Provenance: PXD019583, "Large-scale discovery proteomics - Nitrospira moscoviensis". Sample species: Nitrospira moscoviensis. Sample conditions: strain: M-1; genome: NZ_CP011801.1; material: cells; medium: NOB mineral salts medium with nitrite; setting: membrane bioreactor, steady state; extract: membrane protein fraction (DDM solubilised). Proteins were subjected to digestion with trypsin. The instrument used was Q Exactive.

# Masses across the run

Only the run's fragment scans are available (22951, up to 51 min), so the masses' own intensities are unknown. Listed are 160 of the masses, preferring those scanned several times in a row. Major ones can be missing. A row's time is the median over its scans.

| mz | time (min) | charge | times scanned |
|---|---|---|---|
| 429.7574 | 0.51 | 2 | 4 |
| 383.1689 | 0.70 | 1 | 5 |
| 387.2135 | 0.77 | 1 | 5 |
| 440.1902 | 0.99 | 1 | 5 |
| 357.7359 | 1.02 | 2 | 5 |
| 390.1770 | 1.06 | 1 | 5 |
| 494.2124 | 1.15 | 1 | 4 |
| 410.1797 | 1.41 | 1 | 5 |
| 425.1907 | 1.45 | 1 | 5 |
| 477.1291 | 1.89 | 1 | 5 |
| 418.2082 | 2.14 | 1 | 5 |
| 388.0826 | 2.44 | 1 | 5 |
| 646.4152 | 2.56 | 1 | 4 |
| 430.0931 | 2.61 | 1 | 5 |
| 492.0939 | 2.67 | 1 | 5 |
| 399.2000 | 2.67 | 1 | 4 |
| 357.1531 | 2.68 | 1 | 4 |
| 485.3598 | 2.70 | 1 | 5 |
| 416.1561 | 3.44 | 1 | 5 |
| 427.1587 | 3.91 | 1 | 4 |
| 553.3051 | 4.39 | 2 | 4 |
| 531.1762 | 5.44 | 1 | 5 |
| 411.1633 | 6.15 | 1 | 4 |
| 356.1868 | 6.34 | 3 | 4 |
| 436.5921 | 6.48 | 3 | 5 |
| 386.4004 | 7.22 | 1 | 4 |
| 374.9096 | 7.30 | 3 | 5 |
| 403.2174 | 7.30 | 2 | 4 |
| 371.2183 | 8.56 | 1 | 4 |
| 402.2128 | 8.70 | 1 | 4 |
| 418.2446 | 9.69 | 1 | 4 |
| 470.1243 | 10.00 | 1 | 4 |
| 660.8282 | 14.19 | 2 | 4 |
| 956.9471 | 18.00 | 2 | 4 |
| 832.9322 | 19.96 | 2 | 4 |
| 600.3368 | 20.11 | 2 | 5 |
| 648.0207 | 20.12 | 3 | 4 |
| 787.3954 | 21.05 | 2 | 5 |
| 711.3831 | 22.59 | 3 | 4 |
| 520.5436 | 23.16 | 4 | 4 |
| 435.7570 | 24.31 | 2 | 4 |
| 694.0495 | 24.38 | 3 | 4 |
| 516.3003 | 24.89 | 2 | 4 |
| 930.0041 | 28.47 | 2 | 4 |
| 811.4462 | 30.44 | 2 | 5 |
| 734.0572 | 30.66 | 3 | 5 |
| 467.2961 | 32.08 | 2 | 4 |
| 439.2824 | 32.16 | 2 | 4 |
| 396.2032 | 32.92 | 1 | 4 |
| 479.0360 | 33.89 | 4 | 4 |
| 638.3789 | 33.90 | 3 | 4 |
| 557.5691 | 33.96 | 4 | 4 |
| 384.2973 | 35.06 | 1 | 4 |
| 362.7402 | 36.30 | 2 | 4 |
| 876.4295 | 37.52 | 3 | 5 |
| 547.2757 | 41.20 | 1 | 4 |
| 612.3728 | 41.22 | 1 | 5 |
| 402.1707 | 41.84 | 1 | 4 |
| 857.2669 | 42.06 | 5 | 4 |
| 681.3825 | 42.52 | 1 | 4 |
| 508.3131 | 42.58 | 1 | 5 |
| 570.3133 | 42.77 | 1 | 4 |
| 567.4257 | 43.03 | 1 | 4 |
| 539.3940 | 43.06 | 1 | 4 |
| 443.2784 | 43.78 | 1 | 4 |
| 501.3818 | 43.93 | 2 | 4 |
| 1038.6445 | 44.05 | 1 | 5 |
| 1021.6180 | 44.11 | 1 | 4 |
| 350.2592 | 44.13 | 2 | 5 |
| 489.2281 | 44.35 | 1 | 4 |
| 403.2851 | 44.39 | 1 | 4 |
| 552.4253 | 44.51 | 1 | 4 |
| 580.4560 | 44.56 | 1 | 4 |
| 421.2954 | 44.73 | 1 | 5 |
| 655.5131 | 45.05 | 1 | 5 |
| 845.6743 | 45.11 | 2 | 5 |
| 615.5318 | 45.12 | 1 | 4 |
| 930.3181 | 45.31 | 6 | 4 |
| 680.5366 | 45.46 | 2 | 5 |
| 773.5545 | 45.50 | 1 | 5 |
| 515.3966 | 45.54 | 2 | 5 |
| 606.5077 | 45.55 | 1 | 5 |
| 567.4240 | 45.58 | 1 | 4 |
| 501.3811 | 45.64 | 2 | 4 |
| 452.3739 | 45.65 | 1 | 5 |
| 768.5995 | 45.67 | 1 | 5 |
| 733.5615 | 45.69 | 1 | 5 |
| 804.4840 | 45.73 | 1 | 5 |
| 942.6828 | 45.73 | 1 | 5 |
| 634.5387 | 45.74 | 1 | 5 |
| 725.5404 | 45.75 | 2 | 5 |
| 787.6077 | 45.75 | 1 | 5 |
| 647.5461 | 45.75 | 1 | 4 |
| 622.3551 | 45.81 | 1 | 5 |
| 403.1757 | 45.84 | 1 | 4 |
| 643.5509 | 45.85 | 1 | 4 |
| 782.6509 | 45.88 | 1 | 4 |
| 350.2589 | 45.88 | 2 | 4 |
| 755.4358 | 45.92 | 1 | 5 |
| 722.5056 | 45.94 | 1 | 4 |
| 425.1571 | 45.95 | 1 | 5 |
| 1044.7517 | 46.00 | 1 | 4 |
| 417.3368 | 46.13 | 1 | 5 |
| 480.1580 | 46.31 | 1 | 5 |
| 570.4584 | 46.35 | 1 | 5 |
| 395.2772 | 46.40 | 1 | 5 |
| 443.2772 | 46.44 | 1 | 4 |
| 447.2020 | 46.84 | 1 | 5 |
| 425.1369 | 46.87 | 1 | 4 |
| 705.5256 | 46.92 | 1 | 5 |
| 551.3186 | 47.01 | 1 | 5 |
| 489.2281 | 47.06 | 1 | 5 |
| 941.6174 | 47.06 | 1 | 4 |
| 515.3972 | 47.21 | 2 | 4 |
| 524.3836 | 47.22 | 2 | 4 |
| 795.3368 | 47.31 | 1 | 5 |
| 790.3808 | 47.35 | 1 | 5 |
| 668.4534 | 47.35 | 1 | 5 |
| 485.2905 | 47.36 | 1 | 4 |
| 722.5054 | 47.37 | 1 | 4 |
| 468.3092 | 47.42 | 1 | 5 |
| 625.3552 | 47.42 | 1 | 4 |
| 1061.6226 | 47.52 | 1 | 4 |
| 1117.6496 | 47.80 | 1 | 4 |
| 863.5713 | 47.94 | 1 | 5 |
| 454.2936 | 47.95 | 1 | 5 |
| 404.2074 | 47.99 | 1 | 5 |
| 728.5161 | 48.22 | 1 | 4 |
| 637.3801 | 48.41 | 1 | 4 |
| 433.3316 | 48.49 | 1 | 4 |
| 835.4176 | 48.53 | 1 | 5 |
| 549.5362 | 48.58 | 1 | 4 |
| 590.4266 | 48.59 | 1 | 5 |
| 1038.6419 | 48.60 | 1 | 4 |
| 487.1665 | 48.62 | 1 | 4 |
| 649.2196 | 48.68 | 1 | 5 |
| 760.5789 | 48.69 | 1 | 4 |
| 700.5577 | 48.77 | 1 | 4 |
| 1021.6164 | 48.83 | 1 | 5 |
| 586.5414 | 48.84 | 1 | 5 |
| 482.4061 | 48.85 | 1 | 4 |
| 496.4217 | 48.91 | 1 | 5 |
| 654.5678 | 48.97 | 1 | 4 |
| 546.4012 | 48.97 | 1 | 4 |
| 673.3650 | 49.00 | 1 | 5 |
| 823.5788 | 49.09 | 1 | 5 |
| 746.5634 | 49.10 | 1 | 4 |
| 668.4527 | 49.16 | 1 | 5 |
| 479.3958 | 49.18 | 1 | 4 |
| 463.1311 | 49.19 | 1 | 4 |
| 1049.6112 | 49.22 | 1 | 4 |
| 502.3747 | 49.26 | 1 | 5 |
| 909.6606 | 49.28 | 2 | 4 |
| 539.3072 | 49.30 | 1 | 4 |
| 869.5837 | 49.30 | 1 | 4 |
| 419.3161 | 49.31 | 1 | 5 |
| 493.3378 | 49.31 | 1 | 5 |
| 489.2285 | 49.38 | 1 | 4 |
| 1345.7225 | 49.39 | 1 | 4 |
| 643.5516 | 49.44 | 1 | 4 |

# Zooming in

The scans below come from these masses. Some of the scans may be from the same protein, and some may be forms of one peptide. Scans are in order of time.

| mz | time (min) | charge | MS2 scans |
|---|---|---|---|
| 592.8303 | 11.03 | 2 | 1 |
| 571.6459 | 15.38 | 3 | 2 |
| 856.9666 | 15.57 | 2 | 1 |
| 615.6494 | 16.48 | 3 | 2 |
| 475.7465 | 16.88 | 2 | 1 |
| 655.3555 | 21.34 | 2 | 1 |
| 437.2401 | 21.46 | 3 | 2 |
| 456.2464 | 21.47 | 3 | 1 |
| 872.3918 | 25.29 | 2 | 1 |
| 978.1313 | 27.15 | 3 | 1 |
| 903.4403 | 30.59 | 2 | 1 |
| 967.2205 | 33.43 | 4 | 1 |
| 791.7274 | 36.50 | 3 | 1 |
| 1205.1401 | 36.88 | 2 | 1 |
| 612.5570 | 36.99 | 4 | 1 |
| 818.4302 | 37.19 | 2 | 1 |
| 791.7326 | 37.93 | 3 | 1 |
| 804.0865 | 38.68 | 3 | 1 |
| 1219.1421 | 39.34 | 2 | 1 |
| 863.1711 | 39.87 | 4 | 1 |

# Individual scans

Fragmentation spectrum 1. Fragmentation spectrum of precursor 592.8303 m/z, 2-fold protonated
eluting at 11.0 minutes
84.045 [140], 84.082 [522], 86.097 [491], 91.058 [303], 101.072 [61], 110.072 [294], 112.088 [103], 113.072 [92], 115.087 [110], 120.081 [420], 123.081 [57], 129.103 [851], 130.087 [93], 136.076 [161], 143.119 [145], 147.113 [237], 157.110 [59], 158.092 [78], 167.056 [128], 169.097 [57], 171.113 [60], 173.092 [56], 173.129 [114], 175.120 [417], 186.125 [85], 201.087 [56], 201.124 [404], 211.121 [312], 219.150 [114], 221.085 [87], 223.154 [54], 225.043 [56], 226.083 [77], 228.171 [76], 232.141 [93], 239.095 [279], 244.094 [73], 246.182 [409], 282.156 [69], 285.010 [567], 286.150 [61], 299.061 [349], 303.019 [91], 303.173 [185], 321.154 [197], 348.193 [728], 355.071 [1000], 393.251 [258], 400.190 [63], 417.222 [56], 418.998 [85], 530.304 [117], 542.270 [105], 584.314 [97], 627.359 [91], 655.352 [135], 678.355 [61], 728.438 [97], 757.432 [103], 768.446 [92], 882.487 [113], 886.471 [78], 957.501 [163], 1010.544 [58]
ID: ARAENLLNQR
How sure: confident
Other candidates: -
Assignments:
mz,ion
84.05,immonium E-H2O
86.10,immonium L/I
101.07,immonium Q
112.09,immonium R-NH3
157.11,y1-H2O
158.09,y1-NH3
175.12,y1
211.12,b2-NH3
282.16,b3-NH3
286.15,y2-NH3
303.17,y2
400.19,y3-NH3
417.22,y3
530.30,y4
542.27,b5
584.31,p-NH3 2+
627.36,a6
655.35,b6
757.43,y6
768.45,b7
882.49,b8
886.47,y7
957.50,y8
1010.54,b9

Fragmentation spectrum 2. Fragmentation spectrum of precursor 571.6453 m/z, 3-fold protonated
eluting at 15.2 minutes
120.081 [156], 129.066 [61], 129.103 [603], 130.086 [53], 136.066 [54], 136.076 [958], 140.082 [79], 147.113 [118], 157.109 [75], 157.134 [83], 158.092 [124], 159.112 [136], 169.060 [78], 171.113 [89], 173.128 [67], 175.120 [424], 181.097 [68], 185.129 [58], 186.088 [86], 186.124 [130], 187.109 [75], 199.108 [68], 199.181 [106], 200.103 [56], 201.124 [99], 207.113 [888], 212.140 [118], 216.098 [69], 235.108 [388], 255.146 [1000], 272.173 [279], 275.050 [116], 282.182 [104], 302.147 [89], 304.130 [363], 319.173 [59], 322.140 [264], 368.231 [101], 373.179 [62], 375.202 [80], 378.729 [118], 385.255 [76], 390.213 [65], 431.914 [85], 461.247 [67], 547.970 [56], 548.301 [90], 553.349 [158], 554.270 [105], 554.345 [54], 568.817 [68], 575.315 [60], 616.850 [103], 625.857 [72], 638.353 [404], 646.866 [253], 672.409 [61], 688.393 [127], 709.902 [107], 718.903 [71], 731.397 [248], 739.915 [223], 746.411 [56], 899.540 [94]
ID: AYSVPGRPENTRLPR
How sure: confident
Other candidates: -
Assignments:
mz,ion
136.08,immonium Y
157.11,y1-H2O
158.09,y1-NH3
159.11,int SV-CO
175.12,y1
187.11,int SV
207.11,a2
216.10,int NT
235.11,b2
255.15,y2-NH3
272.17,y2
304.13,b3-H2O
322.14,b3
368.23,y3-NH3
378.73,y6 2+
385.26,y3
547.97,y14 3+
548.30,y14 3+ isotope
638.35,y11-NH3 2+
646.87,y11 2+
739.92,y13 2+

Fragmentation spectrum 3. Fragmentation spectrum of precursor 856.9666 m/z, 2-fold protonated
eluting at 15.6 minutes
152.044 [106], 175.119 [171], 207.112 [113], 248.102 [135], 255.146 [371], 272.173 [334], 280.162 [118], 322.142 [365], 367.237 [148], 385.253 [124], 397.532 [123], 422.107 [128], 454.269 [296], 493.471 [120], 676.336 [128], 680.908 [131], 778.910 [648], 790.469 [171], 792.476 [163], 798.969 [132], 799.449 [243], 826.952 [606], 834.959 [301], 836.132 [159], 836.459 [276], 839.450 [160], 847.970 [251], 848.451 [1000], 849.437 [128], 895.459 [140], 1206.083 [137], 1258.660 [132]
The same neutral mass as scan 2, in a different charge state and at about the same time. The peaks in common include scan 2's b3, y1, y2 and y3.
ID: AYSVPGRPENTRLPR
How sure: probable
Other candidates: -
Assignments:
mz,ion
175.12,y1
207.11,a2
255.15,y2-NH3
272.17,y2
322.14,b3
385.25,y3
847.97,p-H2O 2+
848.45,p-NH3 2+

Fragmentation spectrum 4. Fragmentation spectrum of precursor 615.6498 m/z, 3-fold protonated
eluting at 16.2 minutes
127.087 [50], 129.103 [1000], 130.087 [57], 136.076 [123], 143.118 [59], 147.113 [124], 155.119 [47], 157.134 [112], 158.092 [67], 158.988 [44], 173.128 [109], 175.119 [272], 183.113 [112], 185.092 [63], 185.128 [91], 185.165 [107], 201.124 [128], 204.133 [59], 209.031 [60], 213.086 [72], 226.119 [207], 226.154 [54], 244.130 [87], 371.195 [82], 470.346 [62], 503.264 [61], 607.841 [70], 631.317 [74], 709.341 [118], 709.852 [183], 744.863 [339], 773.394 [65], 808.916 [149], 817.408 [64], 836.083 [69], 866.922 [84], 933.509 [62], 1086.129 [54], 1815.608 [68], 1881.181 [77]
ID: LDKAESDRLWQEQAR
How sure: confident
Other candidates: -
Assignments:
mz,ion
158.09,y1-NH3
175.12,y1
201.12,a2
503.26,y4
631.32,y5
709.34,y11 2+
744.86,y12 2+
808.92,y13 2+
817.41,y6

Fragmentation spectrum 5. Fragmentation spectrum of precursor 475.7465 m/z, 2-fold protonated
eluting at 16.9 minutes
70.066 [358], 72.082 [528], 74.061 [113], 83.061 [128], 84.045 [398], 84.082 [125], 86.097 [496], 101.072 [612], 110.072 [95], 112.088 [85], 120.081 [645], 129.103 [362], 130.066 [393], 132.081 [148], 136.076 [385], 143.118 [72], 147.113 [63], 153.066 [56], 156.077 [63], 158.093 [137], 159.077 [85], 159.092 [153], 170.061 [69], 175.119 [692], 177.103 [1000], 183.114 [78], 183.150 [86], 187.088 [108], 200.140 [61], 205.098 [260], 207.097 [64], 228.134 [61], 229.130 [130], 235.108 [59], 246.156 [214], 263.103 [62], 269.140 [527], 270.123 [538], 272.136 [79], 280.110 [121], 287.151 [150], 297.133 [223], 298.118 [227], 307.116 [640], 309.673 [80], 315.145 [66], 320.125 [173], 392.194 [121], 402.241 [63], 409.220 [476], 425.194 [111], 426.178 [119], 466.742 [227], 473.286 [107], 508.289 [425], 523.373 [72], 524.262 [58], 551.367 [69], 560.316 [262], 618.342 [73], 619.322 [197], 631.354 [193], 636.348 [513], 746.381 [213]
ID: QWQVYAR
How sure: confident
Other candidates: -
Assignments:
mz,ion
72.08,immonium V
84.05,immonium Q-NH3
101.07,a1
112.09,immonium R-NH3
136.08,immonium Y
158.09,y1-NH3
159.09,immonium W
175.12,y1
229.13,y2-NH3
246.16,y2
287.15,a2
297.13,b2-H2O
298.12,b2-NH3
315.15,b2
392.19,y3-NH3
409.22,y3
425.19,b3-H2O
426.18,b3-NH3
466.74,p-H2O 2+
508.29,y4
524.26,b4-H2O
619.32,y5-NH3
636.35,y5

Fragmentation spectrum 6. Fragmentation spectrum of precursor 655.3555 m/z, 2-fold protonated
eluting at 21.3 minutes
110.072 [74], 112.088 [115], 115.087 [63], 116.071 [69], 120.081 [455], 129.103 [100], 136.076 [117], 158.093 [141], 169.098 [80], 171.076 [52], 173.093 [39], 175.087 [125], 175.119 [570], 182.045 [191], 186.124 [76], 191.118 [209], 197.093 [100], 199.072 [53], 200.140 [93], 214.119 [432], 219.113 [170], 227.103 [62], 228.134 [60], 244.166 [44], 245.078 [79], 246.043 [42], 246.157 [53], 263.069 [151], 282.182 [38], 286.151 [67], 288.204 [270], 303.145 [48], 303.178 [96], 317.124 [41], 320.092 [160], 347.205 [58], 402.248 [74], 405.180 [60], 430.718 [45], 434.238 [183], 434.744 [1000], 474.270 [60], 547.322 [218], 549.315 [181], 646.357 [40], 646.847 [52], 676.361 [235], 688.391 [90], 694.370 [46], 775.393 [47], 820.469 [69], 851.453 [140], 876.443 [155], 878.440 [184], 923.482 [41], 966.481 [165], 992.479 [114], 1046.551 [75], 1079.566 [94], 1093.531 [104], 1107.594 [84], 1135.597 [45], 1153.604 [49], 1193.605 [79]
ID: VNLDYRFVGAR
How sure: confident
Other candidates: -
Assignments:
mz,ion
112.09,immonium R-NH3
120.08,immonium F
136.08,immonium Y
158.09,y1-NH3
175.12,y1
186.12,a2
197.09,b2-NH3
200.14,int NL-CO
214.12,b2
228.13,int NL
246.16,y2
286.15,y3-NH3
303.18,y3
402.25,y4
434.74,y7 2+
549.32,y5
646.36,p-H2O 2+
646.85,p-NH3 2+
688.39,y6-NH3
851.45,y7-NH3
966.48,y8-NH3
1046.55,b9-H2O
1079.57,y9-NH3
1107.59,a10
1135.60,b10
1193.61,y10-NH3
Likely also present: DM[Oxidation]GITVSDADLR, 2+, precursor 654.81. Ions: b2 263.07, y2 288.20, b3 320.09, y4 474.27, y7 775.39, y8 876.44

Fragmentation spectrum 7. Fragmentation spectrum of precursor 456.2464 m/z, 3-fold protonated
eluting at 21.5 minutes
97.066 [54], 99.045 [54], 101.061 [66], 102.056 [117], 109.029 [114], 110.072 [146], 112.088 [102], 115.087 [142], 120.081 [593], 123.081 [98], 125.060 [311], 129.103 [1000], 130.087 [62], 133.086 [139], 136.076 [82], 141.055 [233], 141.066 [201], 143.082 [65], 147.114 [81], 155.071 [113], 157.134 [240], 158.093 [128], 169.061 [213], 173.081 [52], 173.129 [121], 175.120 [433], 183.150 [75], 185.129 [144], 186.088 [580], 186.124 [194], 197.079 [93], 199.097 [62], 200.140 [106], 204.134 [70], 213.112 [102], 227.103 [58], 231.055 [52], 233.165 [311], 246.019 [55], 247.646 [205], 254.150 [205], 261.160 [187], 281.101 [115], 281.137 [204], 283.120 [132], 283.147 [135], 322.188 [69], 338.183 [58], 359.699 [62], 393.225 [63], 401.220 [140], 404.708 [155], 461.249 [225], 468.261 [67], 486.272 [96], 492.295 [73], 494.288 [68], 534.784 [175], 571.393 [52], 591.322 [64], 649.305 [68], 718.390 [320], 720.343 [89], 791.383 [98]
ID: ANLFLAAGDYRR
How sure: confident
Other candidates: -
Assignments:
mz,ion
112.09,immonium R-NH3
120.08,immonium F
136.08,immonium Y
158.09,a2
169.06,b2-NH3
175.12,y1
186.09,b2
247.65,y3 2+
404.71,y7 2+
461.25,y8 2+
494.29,y3
534.78,y9 2+
591.32,y10 2+
649.31,y5-NH3
720.34,y6-NH3
791.38,y7-NH3

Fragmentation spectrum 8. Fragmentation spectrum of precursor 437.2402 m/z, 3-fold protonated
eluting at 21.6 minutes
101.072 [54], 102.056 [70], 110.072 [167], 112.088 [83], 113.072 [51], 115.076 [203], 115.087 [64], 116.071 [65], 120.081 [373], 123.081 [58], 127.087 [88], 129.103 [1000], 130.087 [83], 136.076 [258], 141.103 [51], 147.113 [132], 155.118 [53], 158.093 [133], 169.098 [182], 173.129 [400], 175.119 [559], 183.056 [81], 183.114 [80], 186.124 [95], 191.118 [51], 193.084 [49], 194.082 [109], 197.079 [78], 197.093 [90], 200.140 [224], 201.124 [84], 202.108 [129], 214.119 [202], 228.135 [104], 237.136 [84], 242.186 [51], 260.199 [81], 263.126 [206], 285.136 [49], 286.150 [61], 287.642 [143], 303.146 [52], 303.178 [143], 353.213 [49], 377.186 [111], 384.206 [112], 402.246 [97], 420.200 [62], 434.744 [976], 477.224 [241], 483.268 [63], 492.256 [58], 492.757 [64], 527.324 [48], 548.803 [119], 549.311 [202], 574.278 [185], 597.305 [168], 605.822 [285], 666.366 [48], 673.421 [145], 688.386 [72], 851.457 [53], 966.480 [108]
The same neutral mass as scan 6, at another charge and at about the same time. Shared peaks include that scan's b2, y1, y3, y4, y5 and y7 2+.
ID: VNLDYRFVGAR
How sure: confident
Other candidates: -
Assignments:
mz,ion
112.09,immonium R-NH3
120.08,immonium F
136.08,immonium Y
158.09,y1-NH3
175.12,y1
186.12,a2
197.09,b2-NH3
200.14,int NL-CO
214.12,b2
228.14,int NL
286.15,y3-NH3
303.18,y3
353.21,y6 2+
402.25,y4
434.74,y7 2+
492.26,y8 2+
492.76,y8 2+ isotope
548.80,y9 2+
549.31,y5
597.31,y10-NH3 2+
605.82,y10 2+
688.39,y6-NH3
851.46,y7-NH3
966.48,y8-NH3

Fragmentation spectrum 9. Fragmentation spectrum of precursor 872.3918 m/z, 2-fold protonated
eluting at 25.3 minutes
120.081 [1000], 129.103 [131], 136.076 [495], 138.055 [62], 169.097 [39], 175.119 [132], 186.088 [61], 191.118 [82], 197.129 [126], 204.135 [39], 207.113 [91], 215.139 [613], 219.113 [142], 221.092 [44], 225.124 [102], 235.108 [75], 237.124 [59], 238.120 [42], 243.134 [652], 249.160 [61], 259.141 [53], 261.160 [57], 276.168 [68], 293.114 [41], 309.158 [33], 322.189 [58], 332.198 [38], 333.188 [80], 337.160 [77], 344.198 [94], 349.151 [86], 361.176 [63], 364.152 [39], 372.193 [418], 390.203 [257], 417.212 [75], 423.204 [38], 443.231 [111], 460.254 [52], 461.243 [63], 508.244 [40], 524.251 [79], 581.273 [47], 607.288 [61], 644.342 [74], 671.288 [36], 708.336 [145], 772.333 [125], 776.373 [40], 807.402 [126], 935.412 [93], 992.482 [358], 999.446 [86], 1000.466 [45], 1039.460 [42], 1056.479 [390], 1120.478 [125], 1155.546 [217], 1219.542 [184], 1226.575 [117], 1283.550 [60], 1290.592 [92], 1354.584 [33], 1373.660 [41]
ID: ELFAYGQYTM[Oxidation]TM[Oxidation]TR
How sure: confident
Other candidates: -
Assignments:
mz,ion
120.08,immonium F
136.08,immonium Y
175.12,y1
186.09,int GQ
191.12,int FA-CO
207.11,int AY-CO
215.14,a2
219.11,int FA
221.09,int YG
225.12,b2-H2O
235.11,int AY
243.13,b2
259.14,y2-NH3
261.16,int LF
276.17,y2
332.20,int LFA
349.15,int YGQ
372.19,b3-H2O
390.20,b3
423.20,y3
443.23,b4-H2O
460.25,y4-CH4SO
461.24,b4
524.25,y4
607.29,y5-CH4SO
671.29,y5
708.34,y6-CH4SO
772.33,y6
935.41,y7
1056.48,b9-NH3
1120.48,y9
1219.54,y10-CH4SO
1283.55,y10
1290.59,y11-CH4SO
1354.58,y11

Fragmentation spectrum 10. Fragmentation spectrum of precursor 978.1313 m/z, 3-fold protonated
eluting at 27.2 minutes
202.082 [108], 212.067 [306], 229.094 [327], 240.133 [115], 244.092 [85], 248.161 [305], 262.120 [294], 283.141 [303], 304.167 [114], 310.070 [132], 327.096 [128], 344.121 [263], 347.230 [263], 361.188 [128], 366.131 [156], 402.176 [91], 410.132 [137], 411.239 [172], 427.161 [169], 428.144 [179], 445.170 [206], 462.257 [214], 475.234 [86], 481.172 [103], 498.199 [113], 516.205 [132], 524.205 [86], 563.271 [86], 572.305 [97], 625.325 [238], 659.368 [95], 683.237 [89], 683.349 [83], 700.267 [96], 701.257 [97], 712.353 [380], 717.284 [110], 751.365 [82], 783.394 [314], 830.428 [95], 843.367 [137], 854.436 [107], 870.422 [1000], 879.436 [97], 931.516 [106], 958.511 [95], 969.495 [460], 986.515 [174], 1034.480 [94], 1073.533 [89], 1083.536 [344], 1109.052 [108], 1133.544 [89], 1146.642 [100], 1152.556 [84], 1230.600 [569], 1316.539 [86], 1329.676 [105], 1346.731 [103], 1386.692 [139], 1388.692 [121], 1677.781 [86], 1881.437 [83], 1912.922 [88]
ID: NNDTANSPGQKQGSFGVFNVSASYDVTK
How sure: confident
Other candidates: -
Assignments:
mz,ion
202.08,int NS
212.07,b2-NH3
229.09,b2
248.16,y2
262.12,int FN
283.14,int PGQ
304.17,int FGV
327.10,b3-NH3
344.12,b3
347.23,y3
361.19,int VFN
366.13,int SYD
411.24,int PGQK
427.16,b4-H2O
428.14,b4-NH3
445.17,b4
462.26,y4
498.20,b5-H2O
516.21,b5
625.33,y5
712.35,y6
717.28,b7
783.39,y7
870.42,y8
969.50,y9
1083.54,y10
1230.60,y11
1329.68,y12
1386.69,y13

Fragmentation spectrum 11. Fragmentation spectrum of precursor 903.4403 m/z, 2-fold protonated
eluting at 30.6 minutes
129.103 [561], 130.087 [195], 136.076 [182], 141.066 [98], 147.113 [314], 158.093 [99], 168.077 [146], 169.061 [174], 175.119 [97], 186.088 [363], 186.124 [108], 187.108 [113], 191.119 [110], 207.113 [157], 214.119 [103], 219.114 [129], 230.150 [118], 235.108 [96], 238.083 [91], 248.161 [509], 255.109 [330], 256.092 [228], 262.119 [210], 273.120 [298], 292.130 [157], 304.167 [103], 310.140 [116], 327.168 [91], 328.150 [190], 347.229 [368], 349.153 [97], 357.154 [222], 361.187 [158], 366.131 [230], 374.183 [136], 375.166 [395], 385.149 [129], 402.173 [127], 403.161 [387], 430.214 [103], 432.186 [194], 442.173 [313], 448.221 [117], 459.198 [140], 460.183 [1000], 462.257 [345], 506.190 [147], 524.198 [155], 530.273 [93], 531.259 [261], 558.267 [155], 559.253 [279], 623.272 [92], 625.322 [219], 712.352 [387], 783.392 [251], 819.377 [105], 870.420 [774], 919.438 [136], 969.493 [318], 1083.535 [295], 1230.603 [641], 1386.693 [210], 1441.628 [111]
Relative to scan 10, the neutral mass is about 1126.51 Da lighter. The peaks in common include scan 10's y5, y6, y7, y8, y9, y10, y11 and y13.
ID: QGSFGVFNVSASYDVTK
How sure: confident
Other candidates: -
Assignments:
mz,ion
129.10,y1-H2O
130.09,y1-NH3
136.08,immonium Y
147.11,y1
158.09,a2
168.08,b2-H2O
169.06,b2-NH3
186.09,b2
186.12,int NV-CO
187.11,int VS
207.11,int SF-CO
214.12,int NV
230.15,y2-H2O
235.11,int SF
248.16,y2
255.11,b3-H2O
256.09,b3-NH3
262.12,int FN
273.12,b3
292.13,int GSF
304.17,int FGV
347.23,y3
349.15,int GSFG
361.19,int VFN
366.13,int SYD
403.16,b4-NH3
448.22,int FNVS
459.20,b5-H2O
460.18,b5-NH3
462.26,y4
558.27,b6-H2O
559.25,b6-NH3
625.32,y5
712.35,y6
783.39,y7
819.38,b8-H2O
870.42,y8
919.44,b9-NH3
969.49,y9
1083.54,y10
1230.60,y11
1386.69,y13

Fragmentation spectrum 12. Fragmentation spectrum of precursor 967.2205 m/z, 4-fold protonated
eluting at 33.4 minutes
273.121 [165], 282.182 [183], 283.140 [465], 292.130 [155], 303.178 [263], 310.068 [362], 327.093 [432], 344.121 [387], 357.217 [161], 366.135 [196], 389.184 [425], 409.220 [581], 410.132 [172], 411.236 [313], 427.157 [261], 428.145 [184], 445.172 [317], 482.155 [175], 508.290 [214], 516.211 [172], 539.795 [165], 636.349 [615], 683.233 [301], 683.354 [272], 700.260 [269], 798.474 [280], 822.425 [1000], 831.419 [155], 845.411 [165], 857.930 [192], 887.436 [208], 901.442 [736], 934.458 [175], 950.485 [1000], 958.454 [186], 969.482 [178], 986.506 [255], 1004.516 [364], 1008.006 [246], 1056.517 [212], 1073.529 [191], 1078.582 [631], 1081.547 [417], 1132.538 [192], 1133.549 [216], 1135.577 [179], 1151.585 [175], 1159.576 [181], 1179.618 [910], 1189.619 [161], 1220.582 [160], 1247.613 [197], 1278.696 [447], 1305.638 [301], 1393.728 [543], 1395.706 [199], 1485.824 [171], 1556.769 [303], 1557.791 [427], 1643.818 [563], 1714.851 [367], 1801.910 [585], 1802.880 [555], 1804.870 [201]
ID: NNDTANSPGQKQGSFGVFNVSASYDVTKQWQVYAR as its M+2 isotope
How sure: probable
Other candidates: -
Assignments:
mz,ion
273.12,int ANS
283.14,int PGQ
292.13,int GSF
327.09,b3-NH3
344.12,b3
409.22,y3
411.24,int PGQK
427.16,b4-H2O
428.15,b4-NH3
445.17,b4
508.29,y4
516.21,b5
539.80,y8 2+
636.35,y5
700.26,b7-NH3
822.43,y6
857.93,y14 2+
901.44,y15 2+
950.49,y7
1008.01,y17 2+
1078.58,y8
1081.55,y18 2+
1159.58,y20 2+
1179.62,y9
1278.70,y10
1393.73,y11
1556.77,y12
1643.82,y13
1714.85,y14
1801.91,y15

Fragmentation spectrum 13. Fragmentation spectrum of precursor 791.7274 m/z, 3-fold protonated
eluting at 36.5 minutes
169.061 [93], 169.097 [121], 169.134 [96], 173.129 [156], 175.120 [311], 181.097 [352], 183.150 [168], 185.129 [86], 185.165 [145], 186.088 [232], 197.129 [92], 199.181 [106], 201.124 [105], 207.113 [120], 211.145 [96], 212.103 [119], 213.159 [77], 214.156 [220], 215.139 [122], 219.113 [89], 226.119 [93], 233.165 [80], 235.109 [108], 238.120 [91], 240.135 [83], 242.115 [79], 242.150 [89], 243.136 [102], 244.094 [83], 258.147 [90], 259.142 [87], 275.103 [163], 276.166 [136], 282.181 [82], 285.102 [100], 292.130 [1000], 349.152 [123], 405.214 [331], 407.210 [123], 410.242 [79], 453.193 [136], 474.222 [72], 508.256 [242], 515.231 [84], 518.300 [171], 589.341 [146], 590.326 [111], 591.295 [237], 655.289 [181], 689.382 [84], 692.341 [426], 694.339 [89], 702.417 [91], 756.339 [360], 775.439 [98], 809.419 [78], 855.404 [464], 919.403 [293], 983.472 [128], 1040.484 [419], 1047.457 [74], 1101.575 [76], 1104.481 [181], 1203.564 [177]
ID: YQIIKELFAYGQYTM[Oxidation]TMTR
How sure: confident
Other candidates: -
Assignments:
mz,ion
175.12,y1
186.09,int GQ
207.11,int AY-CO
214.16,int QI-CO
215.14,int EL-CO
219.11,int FA
235.11,int AY
240.14,int KE-H2O
242.15,int QI
243.14,int EL
258.15,int KE
259.14,y2-NH3
275.10,b2-NH3
276.17,y2
292.13,b2
349.15,int YGQ
405.21,b3
407.21,y3
508.26,y4
515.23,y8-H2O 2+
518.30,b4
591.30,y5-CH4SO
655.29,y5
692.34,y6-CH4SO
756.34,y6
775.44,b6
809.42,b13 2+
855.40,y7-CH4SO
919.40,y7
1040.48,y9-CH4SO
1047.46,y8
1104.48,y9

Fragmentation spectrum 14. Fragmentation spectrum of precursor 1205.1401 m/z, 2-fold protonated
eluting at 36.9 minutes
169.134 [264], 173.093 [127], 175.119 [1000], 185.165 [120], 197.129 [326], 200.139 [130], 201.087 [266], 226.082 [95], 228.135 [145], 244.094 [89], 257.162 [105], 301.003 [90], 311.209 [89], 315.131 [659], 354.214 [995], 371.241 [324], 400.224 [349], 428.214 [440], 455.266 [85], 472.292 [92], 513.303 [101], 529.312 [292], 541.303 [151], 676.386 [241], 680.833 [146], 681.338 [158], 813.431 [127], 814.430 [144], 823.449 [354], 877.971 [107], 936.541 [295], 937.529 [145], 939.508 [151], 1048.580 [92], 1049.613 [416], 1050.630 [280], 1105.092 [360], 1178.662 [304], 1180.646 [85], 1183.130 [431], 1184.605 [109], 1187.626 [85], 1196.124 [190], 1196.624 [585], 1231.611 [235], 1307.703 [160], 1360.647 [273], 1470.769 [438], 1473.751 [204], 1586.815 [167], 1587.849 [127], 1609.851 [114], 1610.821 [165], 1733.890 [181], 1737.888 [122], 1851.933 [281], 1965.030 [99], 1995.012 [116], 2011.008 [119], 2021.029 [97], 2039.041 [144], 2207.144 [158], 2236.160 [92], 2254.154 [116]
ID: AENLLNQRYEEILFFGTPVR
How sure: confident
Other candidates: -
Assignments:
mz,ion
169.13,int PV-CO
173.09,a2
175.12,y1
197.13,int PV
200.14,int NL-CO
201.09,b2
226.08,int EN-H2O
228.14,int NL
244.09,int EN
257.16,y2-NH3
315.13,b3
354.21,y3-NH3
371.24,y3
428.21,b4
455.27,y4-NH3
472.29,y4
513.30,a5
529.31,y5
541.30,b5
676.39,y6
680.83,b11 2+
681.34,b11 2+ isotope
823.45,y7
877.97,y14 2+
936.54,y8
939.51,b8
1049.61,y9
1105.09,y18 2+
1178.66,y10
1196.12,p-H2O 2+
1196.62,p-NH3 2+
1231.61,b10
1307.70,y11
1360.65,b11
1470.77,y12
1473.75,b12
1586.82,b13
1609.85,y13-NH3
1733.89,b14
1737.89,y14-NH3
1851.93,y15-NH3
1965.03,y16-NH3
2021.03,b17-H2O
2039.04,b17

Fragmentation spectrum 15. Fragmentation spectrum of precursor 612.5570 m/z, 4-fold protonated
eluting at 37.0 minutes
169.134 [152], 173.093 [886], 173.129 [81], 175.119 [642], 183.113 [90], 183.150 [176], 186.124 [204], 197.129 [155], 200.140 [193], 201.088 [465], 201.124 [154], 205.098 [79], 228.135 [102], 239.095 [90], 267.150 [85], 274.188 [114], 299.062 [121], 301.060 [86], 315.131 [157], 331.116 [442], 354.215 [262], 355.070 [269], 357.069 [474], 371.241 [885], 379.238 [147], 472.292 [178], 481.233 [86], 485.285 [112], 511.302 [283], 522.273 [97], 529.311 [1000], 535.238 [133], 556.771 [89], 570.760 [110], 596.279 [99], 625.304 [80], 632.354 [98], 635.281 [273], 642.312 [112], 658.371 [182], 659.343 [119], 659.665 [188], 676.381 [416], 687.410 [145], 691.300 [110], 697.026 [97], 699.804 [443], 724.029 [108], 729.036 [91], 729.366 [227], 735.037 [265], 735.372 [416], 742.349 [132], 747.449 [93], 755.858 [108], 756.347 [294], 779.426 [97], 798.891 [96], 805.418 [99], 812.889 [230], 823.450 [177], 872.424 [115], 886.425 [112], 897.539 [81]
Relative to scan 14, the neutral mass is about 37.93 Da heavier. Recurring here: that scan's b2, b3, y1, y3, y4, y5, y6 and y7. Moved by the same mass, divided by the ion's charge: scan 14's b11 2+ to 699.80.
ID: AENLLNQRYEEILFFGTPVR, carrying a calcium ion in place of two protons (+37.947 Da) at an undetermined site
How sure: probable
Other candidates: -
Assignments:
mz,ion
169.13,int PV-CO
173.09,a2
175.12,y1
186.12,y3 2+
197.13,int PV
201.09,b2
205.10,int FG
228.14,y4-NH3 2+
274.19,y2
315.13,b3
354.22,y3-NH3
371.24,y3
472.29,y4
511.30,y5-H2O
529.31,y5
635.28,b10 2+
658.37,y6-H2O
676.38,y6
699.80,b11 2+
756.35,b12 2+
812.89,b13 2+
823.45,y7
886.43,b14 2+

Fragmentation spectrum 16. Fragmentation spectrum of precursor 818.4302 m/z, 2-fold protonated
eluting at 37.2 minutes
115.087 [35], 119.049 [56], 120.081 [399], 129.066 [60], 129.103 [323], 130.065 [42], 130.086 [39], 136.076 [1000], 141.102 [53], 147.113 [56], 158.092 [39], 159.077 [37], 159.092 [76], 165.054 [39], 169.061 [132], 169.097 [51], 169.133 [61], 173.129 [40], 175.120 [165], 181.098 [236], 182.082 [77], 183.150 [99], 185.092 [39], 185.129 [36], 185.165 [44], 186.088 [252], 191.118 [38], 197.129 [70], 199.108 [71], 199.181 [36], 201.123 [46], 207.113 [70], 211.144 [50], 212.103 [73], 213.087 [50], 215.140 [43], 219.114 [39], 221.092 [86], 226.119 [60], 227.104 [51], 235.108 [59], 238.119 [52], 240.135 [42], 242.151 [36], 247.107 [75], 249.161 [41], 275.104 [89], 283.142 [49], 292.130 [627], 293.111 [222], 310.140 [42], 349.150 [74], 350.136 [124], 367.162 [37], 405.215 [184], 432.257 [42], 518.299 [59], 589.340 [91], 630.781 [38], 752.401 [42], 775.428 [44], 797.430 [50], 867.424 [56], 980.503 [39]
Relative to scan 13, this peptide measures about 737.31 Da lighter. Recurring here: scan 13's b2, b3 and b4. Shifted by that mass: that scan's y7 to 182.08 (y1 here), y8 to 310.14 (y2 here), y9 to 367.16 (y3 here).
ID: YQIIKELFAYGQY
How sure: confident
Other candidates: -
Assignments:
mz,ion
120.08,immonium F
136.08,immonium Y
158.09,int GQ-CO
182.08,y1
186.09,int GQ
191.12,int FA-CO
207.11,int AY-CO
219.11,int FA
221.09,int YG
235.11,int AY
242.15,int QI
275.10,b2-NH3
292.13,b2
293.11,y2-NH3
310.14,y2
349.15,y3-H2O
350.14,y3-NH3
367.16,y3
405.22,b3
518.30,b4

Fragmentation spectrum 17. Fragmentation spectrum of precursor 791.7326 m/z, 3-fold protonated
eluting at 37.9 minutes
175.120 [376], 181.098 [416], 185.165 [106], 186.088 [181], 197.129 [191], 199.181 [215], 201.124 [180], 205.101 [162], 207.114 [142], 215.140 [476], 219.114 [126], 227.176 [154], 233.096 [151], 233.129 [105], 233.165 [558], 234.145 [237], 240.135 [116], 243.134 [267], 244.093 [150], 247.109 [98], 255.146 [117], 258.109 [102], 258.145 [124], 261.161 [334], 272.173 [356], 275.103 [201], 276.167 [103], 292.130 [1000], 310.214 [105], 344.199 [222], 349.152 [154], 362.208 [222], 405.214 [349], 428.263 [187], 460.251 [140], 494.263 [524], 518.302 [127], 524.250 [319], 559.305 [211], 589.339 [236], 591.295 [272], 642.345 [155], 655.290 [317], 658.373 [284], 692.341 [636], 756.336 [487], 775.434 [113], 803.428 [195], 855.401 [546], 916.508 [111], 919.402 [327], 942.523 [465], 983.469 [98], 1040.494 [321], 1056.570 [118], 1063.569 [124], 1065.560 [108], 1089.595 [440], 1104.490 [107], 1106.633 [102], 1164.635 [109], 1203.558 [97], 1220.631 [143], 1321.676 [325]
The same precursor as scan 13. A modification may sit on another residue here, which would move the fragments between the two sites. Recurring here: scan 13's b4, b6, y1, y2, y5, y6, y7 and y9.
ID: YQIIKELFAYGQYTMTM[Oxidation]TR
How sure: probable
Other candidates: -
Assignments:
mz,ion
175.12,y1
275.10,b2-NH3
276.17,y2
292.13,b2
349.15,int YGQ
405.21,b3
460.25,y4-CH4SO
518.30,b4
524.25,y4
591.30,y5-CH4SO
655.29,y5
692.34,y6-CH4SO
756.34,y6
775.43,b6
855.40,y14-H2O 2+
919.40,y7
983.47,y8-CH4SO
1040.49,b17-H2O 2+
1089.60,b9-NH3
1104.49,y9
1106.63,b9

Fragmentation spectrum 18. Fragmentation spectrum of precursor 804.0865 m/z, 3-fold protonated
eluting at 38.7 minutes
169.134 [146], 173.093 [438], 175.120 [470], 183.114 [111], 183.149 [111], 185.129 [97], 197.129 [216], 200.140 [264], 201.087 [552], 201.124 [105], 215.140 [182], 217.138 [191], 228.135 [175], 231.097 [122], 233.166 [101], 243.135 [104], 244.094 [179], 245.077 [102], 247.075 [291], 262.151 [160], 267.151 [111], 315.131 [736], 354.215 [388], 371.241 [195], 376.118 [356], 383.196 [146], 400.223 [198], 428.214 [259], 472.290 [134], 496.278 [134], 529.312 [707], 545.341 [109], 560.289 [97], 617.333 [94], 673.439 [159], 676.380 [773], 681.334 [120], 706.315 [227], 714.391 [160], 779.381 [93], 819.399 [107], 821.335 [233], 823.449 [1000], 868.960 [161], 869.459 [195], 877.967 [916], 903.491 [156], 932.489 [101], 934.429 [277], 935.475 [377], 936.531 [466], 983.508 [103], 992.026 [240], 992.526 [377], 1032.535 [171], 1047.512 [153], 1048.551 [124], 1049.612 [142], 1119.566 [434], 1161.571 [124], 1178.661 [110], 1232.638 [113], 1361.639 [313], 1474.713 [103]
Compared with scan 14, this peptide measures about 0.97 Da heavier. Recurring here: that scan's y4, y5, y6, y7, y8, y9, y10 and y14 2+. Shifted by that mass: that scan's b11 to 1361.64, b12 to 1474.71.
ID: AENLLN[Deamidated]QRYEEILFFGTPVR
How sure: confident
Other candidates: -
Assignments:
mz,ion
169.13,int PV-CO
173.09,a2
175.12,y1
197.13,int PV
201.09,b2
215.14,int EI-CO
228.14,y4-NH3 2+
243.14,int EI
244.09,int EN
315.13,b3
354.22,y3-NH3
371.24,y3
400.22,a4
428.21,b4
472.29,y4
529.31,y5
676.38,y6
823.45,y7
868.96,y14-H2O 2+
869.46,y14-NH3 2+
877.97,y14 2+
935.48,y15 2+
936.53,y8
983.51,y16-NH3 2+
992.03,y16 2+
992.53,y16 2+ isotope
1049.61,y9
1178.66,y10
1361.64,b11
1474.71,b12

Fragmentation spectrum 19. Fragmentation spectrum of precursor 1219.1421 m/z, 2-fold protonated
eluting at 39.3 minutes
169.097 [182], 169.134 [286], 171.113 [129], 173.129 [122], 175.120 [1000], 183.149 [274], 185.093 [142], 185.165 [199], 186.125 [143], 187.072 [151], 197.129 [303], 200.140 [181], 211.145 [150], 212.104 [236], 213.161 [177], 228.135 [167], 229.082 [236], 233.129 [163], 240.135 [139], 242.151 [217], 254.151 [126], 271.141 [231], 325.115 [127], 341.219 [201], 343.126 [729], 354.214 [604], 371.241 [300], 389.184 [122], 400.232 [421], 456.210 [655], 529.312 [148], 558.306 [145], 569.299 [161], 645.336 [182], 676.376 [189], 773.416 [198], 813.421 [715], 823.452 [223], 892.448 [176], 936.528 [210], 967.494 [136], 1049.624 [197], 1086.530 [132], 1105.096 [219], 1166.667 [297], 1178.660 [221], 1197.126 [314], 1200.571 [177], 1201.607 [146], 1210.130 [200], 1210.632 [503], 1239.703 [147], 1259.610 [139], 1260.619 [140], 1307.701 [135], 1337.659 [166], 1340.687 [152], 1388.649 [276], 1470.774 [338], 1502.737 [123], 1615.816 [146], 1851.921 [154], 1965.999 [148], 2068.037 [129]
Against scan 14, the neutral mass is about 28.00 Da heavier. Shared peaks include that scan's y6, y7, y8, y9, y10, y11, y12 and y18 2+. Moved by the same mass: that scan's b3 to 343.13, b4 to 456.21, b5 to 569.30, b8 to 967.49, b10 to 1259.61.
ID: [Formyl]-AENLLNQRYEEILFFGTPVR
How sure: probable
Other candidates: -
Assignments:
mz,ion
169.13,int PV-CO
175.12,y1
197.13,int PV
200.14,int NL-CO
228.14,int NL
229.08,b2
325.12,b3-H2O
341.22,int NLL
343.13,b3
354.21,y3-NH3
371.24,y3
456.21,b4
529.31,y5
569.30,b5
676.38,y6
823.45,y7
936.53,y8
967.49,b8
1049.62,y9
1105.10,y18 2+
1178.66,y10
1210.13,p-H2O 2+
1210.63,p-NH3 2+
1259.61,b10
1260.62,b10 isotope
1307.70,y11
1388.65,b11
1470.77,y12
1851.92,y15-NH3
1966.00,b16

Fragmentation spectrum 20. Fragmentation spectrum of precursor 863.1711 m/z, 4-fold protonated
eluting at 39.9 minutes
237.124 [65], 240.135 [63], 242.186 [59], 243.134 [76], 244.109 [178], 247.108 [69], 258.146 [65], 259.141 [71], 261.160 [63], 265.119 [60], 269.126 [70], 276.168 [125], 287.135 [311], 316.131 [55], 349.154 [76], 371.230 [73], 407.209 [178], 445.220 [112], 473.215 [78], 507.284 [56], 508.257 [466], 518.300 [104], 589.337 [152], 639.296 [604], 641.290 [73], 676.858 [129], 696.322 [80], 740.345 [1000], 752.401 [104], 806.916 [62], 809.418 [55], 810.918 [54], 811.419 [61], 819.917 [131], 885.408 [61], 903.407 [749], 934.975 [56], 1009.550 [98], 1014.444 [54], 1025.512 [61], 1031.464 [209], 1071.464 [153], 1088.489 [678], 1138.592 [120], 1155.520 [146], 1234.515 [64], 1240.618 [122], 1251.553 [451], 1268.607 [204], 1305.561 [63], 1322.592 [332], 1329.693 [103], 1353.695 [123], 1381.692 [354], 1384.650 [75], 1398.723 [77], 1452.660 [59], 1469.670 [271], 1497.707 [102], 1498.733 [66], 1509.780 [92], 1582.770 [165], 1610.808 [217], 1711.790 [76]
Relative to scan 13, the neutral mass is about 1076.49 Da heavier. The peaks in common include scan 13's y2, y3 and y4.
ID: TQGWETSFRYQIIKELFAYGQYTMTMTR
How sure: confident
Other candidates: -
Assignments:
mz,ion
237.12,int YT-CO
240.14,int KE-H2O
242.19,int IK
243.13,int EL
244.11,int GW
247.11,int YT-H2O
258.15,int KE
259.14,a3
261.16,int LF
265.12,int YT
269.13,b3-H2O
276.17,y2
287.14,b3
316.13,int WE
349.15,int YGQ
371.23,int IKE
407.21,y3
445.22,a4
473.22,b4
508.26,y4
518.30,int YQII
639.30,y5
740.35,y6
885.41,y7-H2O
903.41,y7
1014.44,y8-NH3
1031.46,y8
1071.46,y9-NH3
1088.49,y9
1234.52,y10-NH3
1251.55,y10
1305.56,y11-NH3
1322.59,y11
1469.67,y12
1497.71,b12
1610.81,b13
1711.79,y14

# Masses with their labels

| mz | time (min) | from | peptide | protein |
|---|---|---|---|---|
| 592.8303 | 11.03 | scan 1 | ARAENLLNQR | Putative Vitamin B12 transporter BtuB (A0A0K2GBC1) |
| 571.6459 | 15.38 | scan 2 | AYSVPGRPENTRLPR | Putative Vitamin B12 transporter BtuB (A0A0K2GBC1) |
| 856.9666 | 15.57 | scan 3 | AYSVPGRPENTRLPR | Putative Vitamin B12 transporter BtuB (A0A0K2GBC1) |
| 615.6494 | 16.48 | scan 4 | LDKAESDRLWQEQAR | Tetratricopeptide repeat protein (A0A0K2G7J6) |
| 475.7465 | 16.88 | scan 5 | QWQVYAR | Putative Vitamin B12 transporter BtuB (A0A0K2GBC1) |
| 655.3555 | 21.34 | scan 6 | VNLDYRFVGAR | Putative Vitamin B12 transporter BtuB (A0A0K2GBC1) |
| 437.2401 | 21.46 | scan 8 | VNLDYRFVGAR | Putative Vitamin B12 transporter BtuB (A0A0K2GBC1) |
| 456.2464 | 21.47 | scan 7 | ANLFLAAGDYRR | Tetratricopeptide repeat protein (A0A0K2G7J6) |
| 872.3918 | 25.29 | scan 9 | ELFAYGQYTM[Oxidation]TM[Oxidation]TR | Putative Vitamin B12 transporter BtuB (A0A0K2GBC1) |
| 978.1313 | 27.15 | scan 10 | NNDTANSPGQKQGSFGVFNVSASYDVTK | Putative Vitamin B12 transporter BtuB (A0A0K2GBC1) |
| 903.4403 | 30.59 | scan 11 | QGSFGVFNVSASYDVTK | Putative Vitamin B12 transporter BtuB (A0A0K2GBC1) |
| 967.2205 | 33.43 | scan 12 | NNDTANSPGQKQGSFGVFNVSASYDVTKQWQVYAR as its M+2 isotope | Putative Vitamin B12 transporter BtuB (A0A0K2GBC1) |
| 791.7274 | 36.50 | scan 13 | YQIIKELFAYGQYTM[Oxidation]TMTR | Putative Vitamin B12 transporter BtuB (A0A0K2GBC1) |
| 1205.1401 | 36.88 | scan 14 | AENLLNQRYEEILFFGTPVR | Putative Vitamin B12 transporter BtuB (A0A0K2GBC1) |
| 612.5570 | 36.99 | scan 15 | AENLLNQRYEEILFFGTPVR and a calcium ion in place of two protons (+37.947 Da), position not fixed by the fragments | Putative Vitamin B12 transporter BtuB (A0A0K2GBC1) |
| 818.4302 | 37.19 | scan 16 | YQIIKELFAYGQY | Putative Vitamin B12 transporter BtuB (A0A0K2GBC1) |
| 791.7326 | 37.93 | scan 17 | YQIIKELFAYGQYTMTM[Oxidation]TR | Putative Vitamin B12 transporter BtuB (A0A0K2GBC1) |
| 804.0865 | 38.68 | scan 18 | AENLLN[Deamidated]QRYEEILFFGTPVR | Putative Vitamin B12 transporter BtuB (A0A0K2GBC1) |
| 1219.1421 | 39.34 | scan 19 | [Formyl]-AENLLNQRYEEILFFGTPVR | Putative Vitamin B12 transporter BtuB (A0A0K2GBC1) |
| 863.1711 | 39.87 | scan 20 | TQGWETSFRYQIIKELFAYGQYTMTMTR | Putative Vitamin B12 transporter BtuB (A0A0K2GBC1) |

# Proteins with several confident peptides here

- Scans 1, 2, 3, 5, 6, 8, 9, 10, 11, 12, 13, 14, 15, 16, 17, 18, 19 and 20: 12 peptides of Putative Vitamin B12 transporter BtuB (NITMOv2_1830, A0A0K2GBC1). These scans cover residues 537-579 and 599-664 of its 674 residues.
- Scans 4 and 7: 2 peptides of Tetratricopeptide repeat protein (NITMOv2_0142, A0A0K2G7J6). These scans cover residues 41-52 and 144-158 of its 177 residues.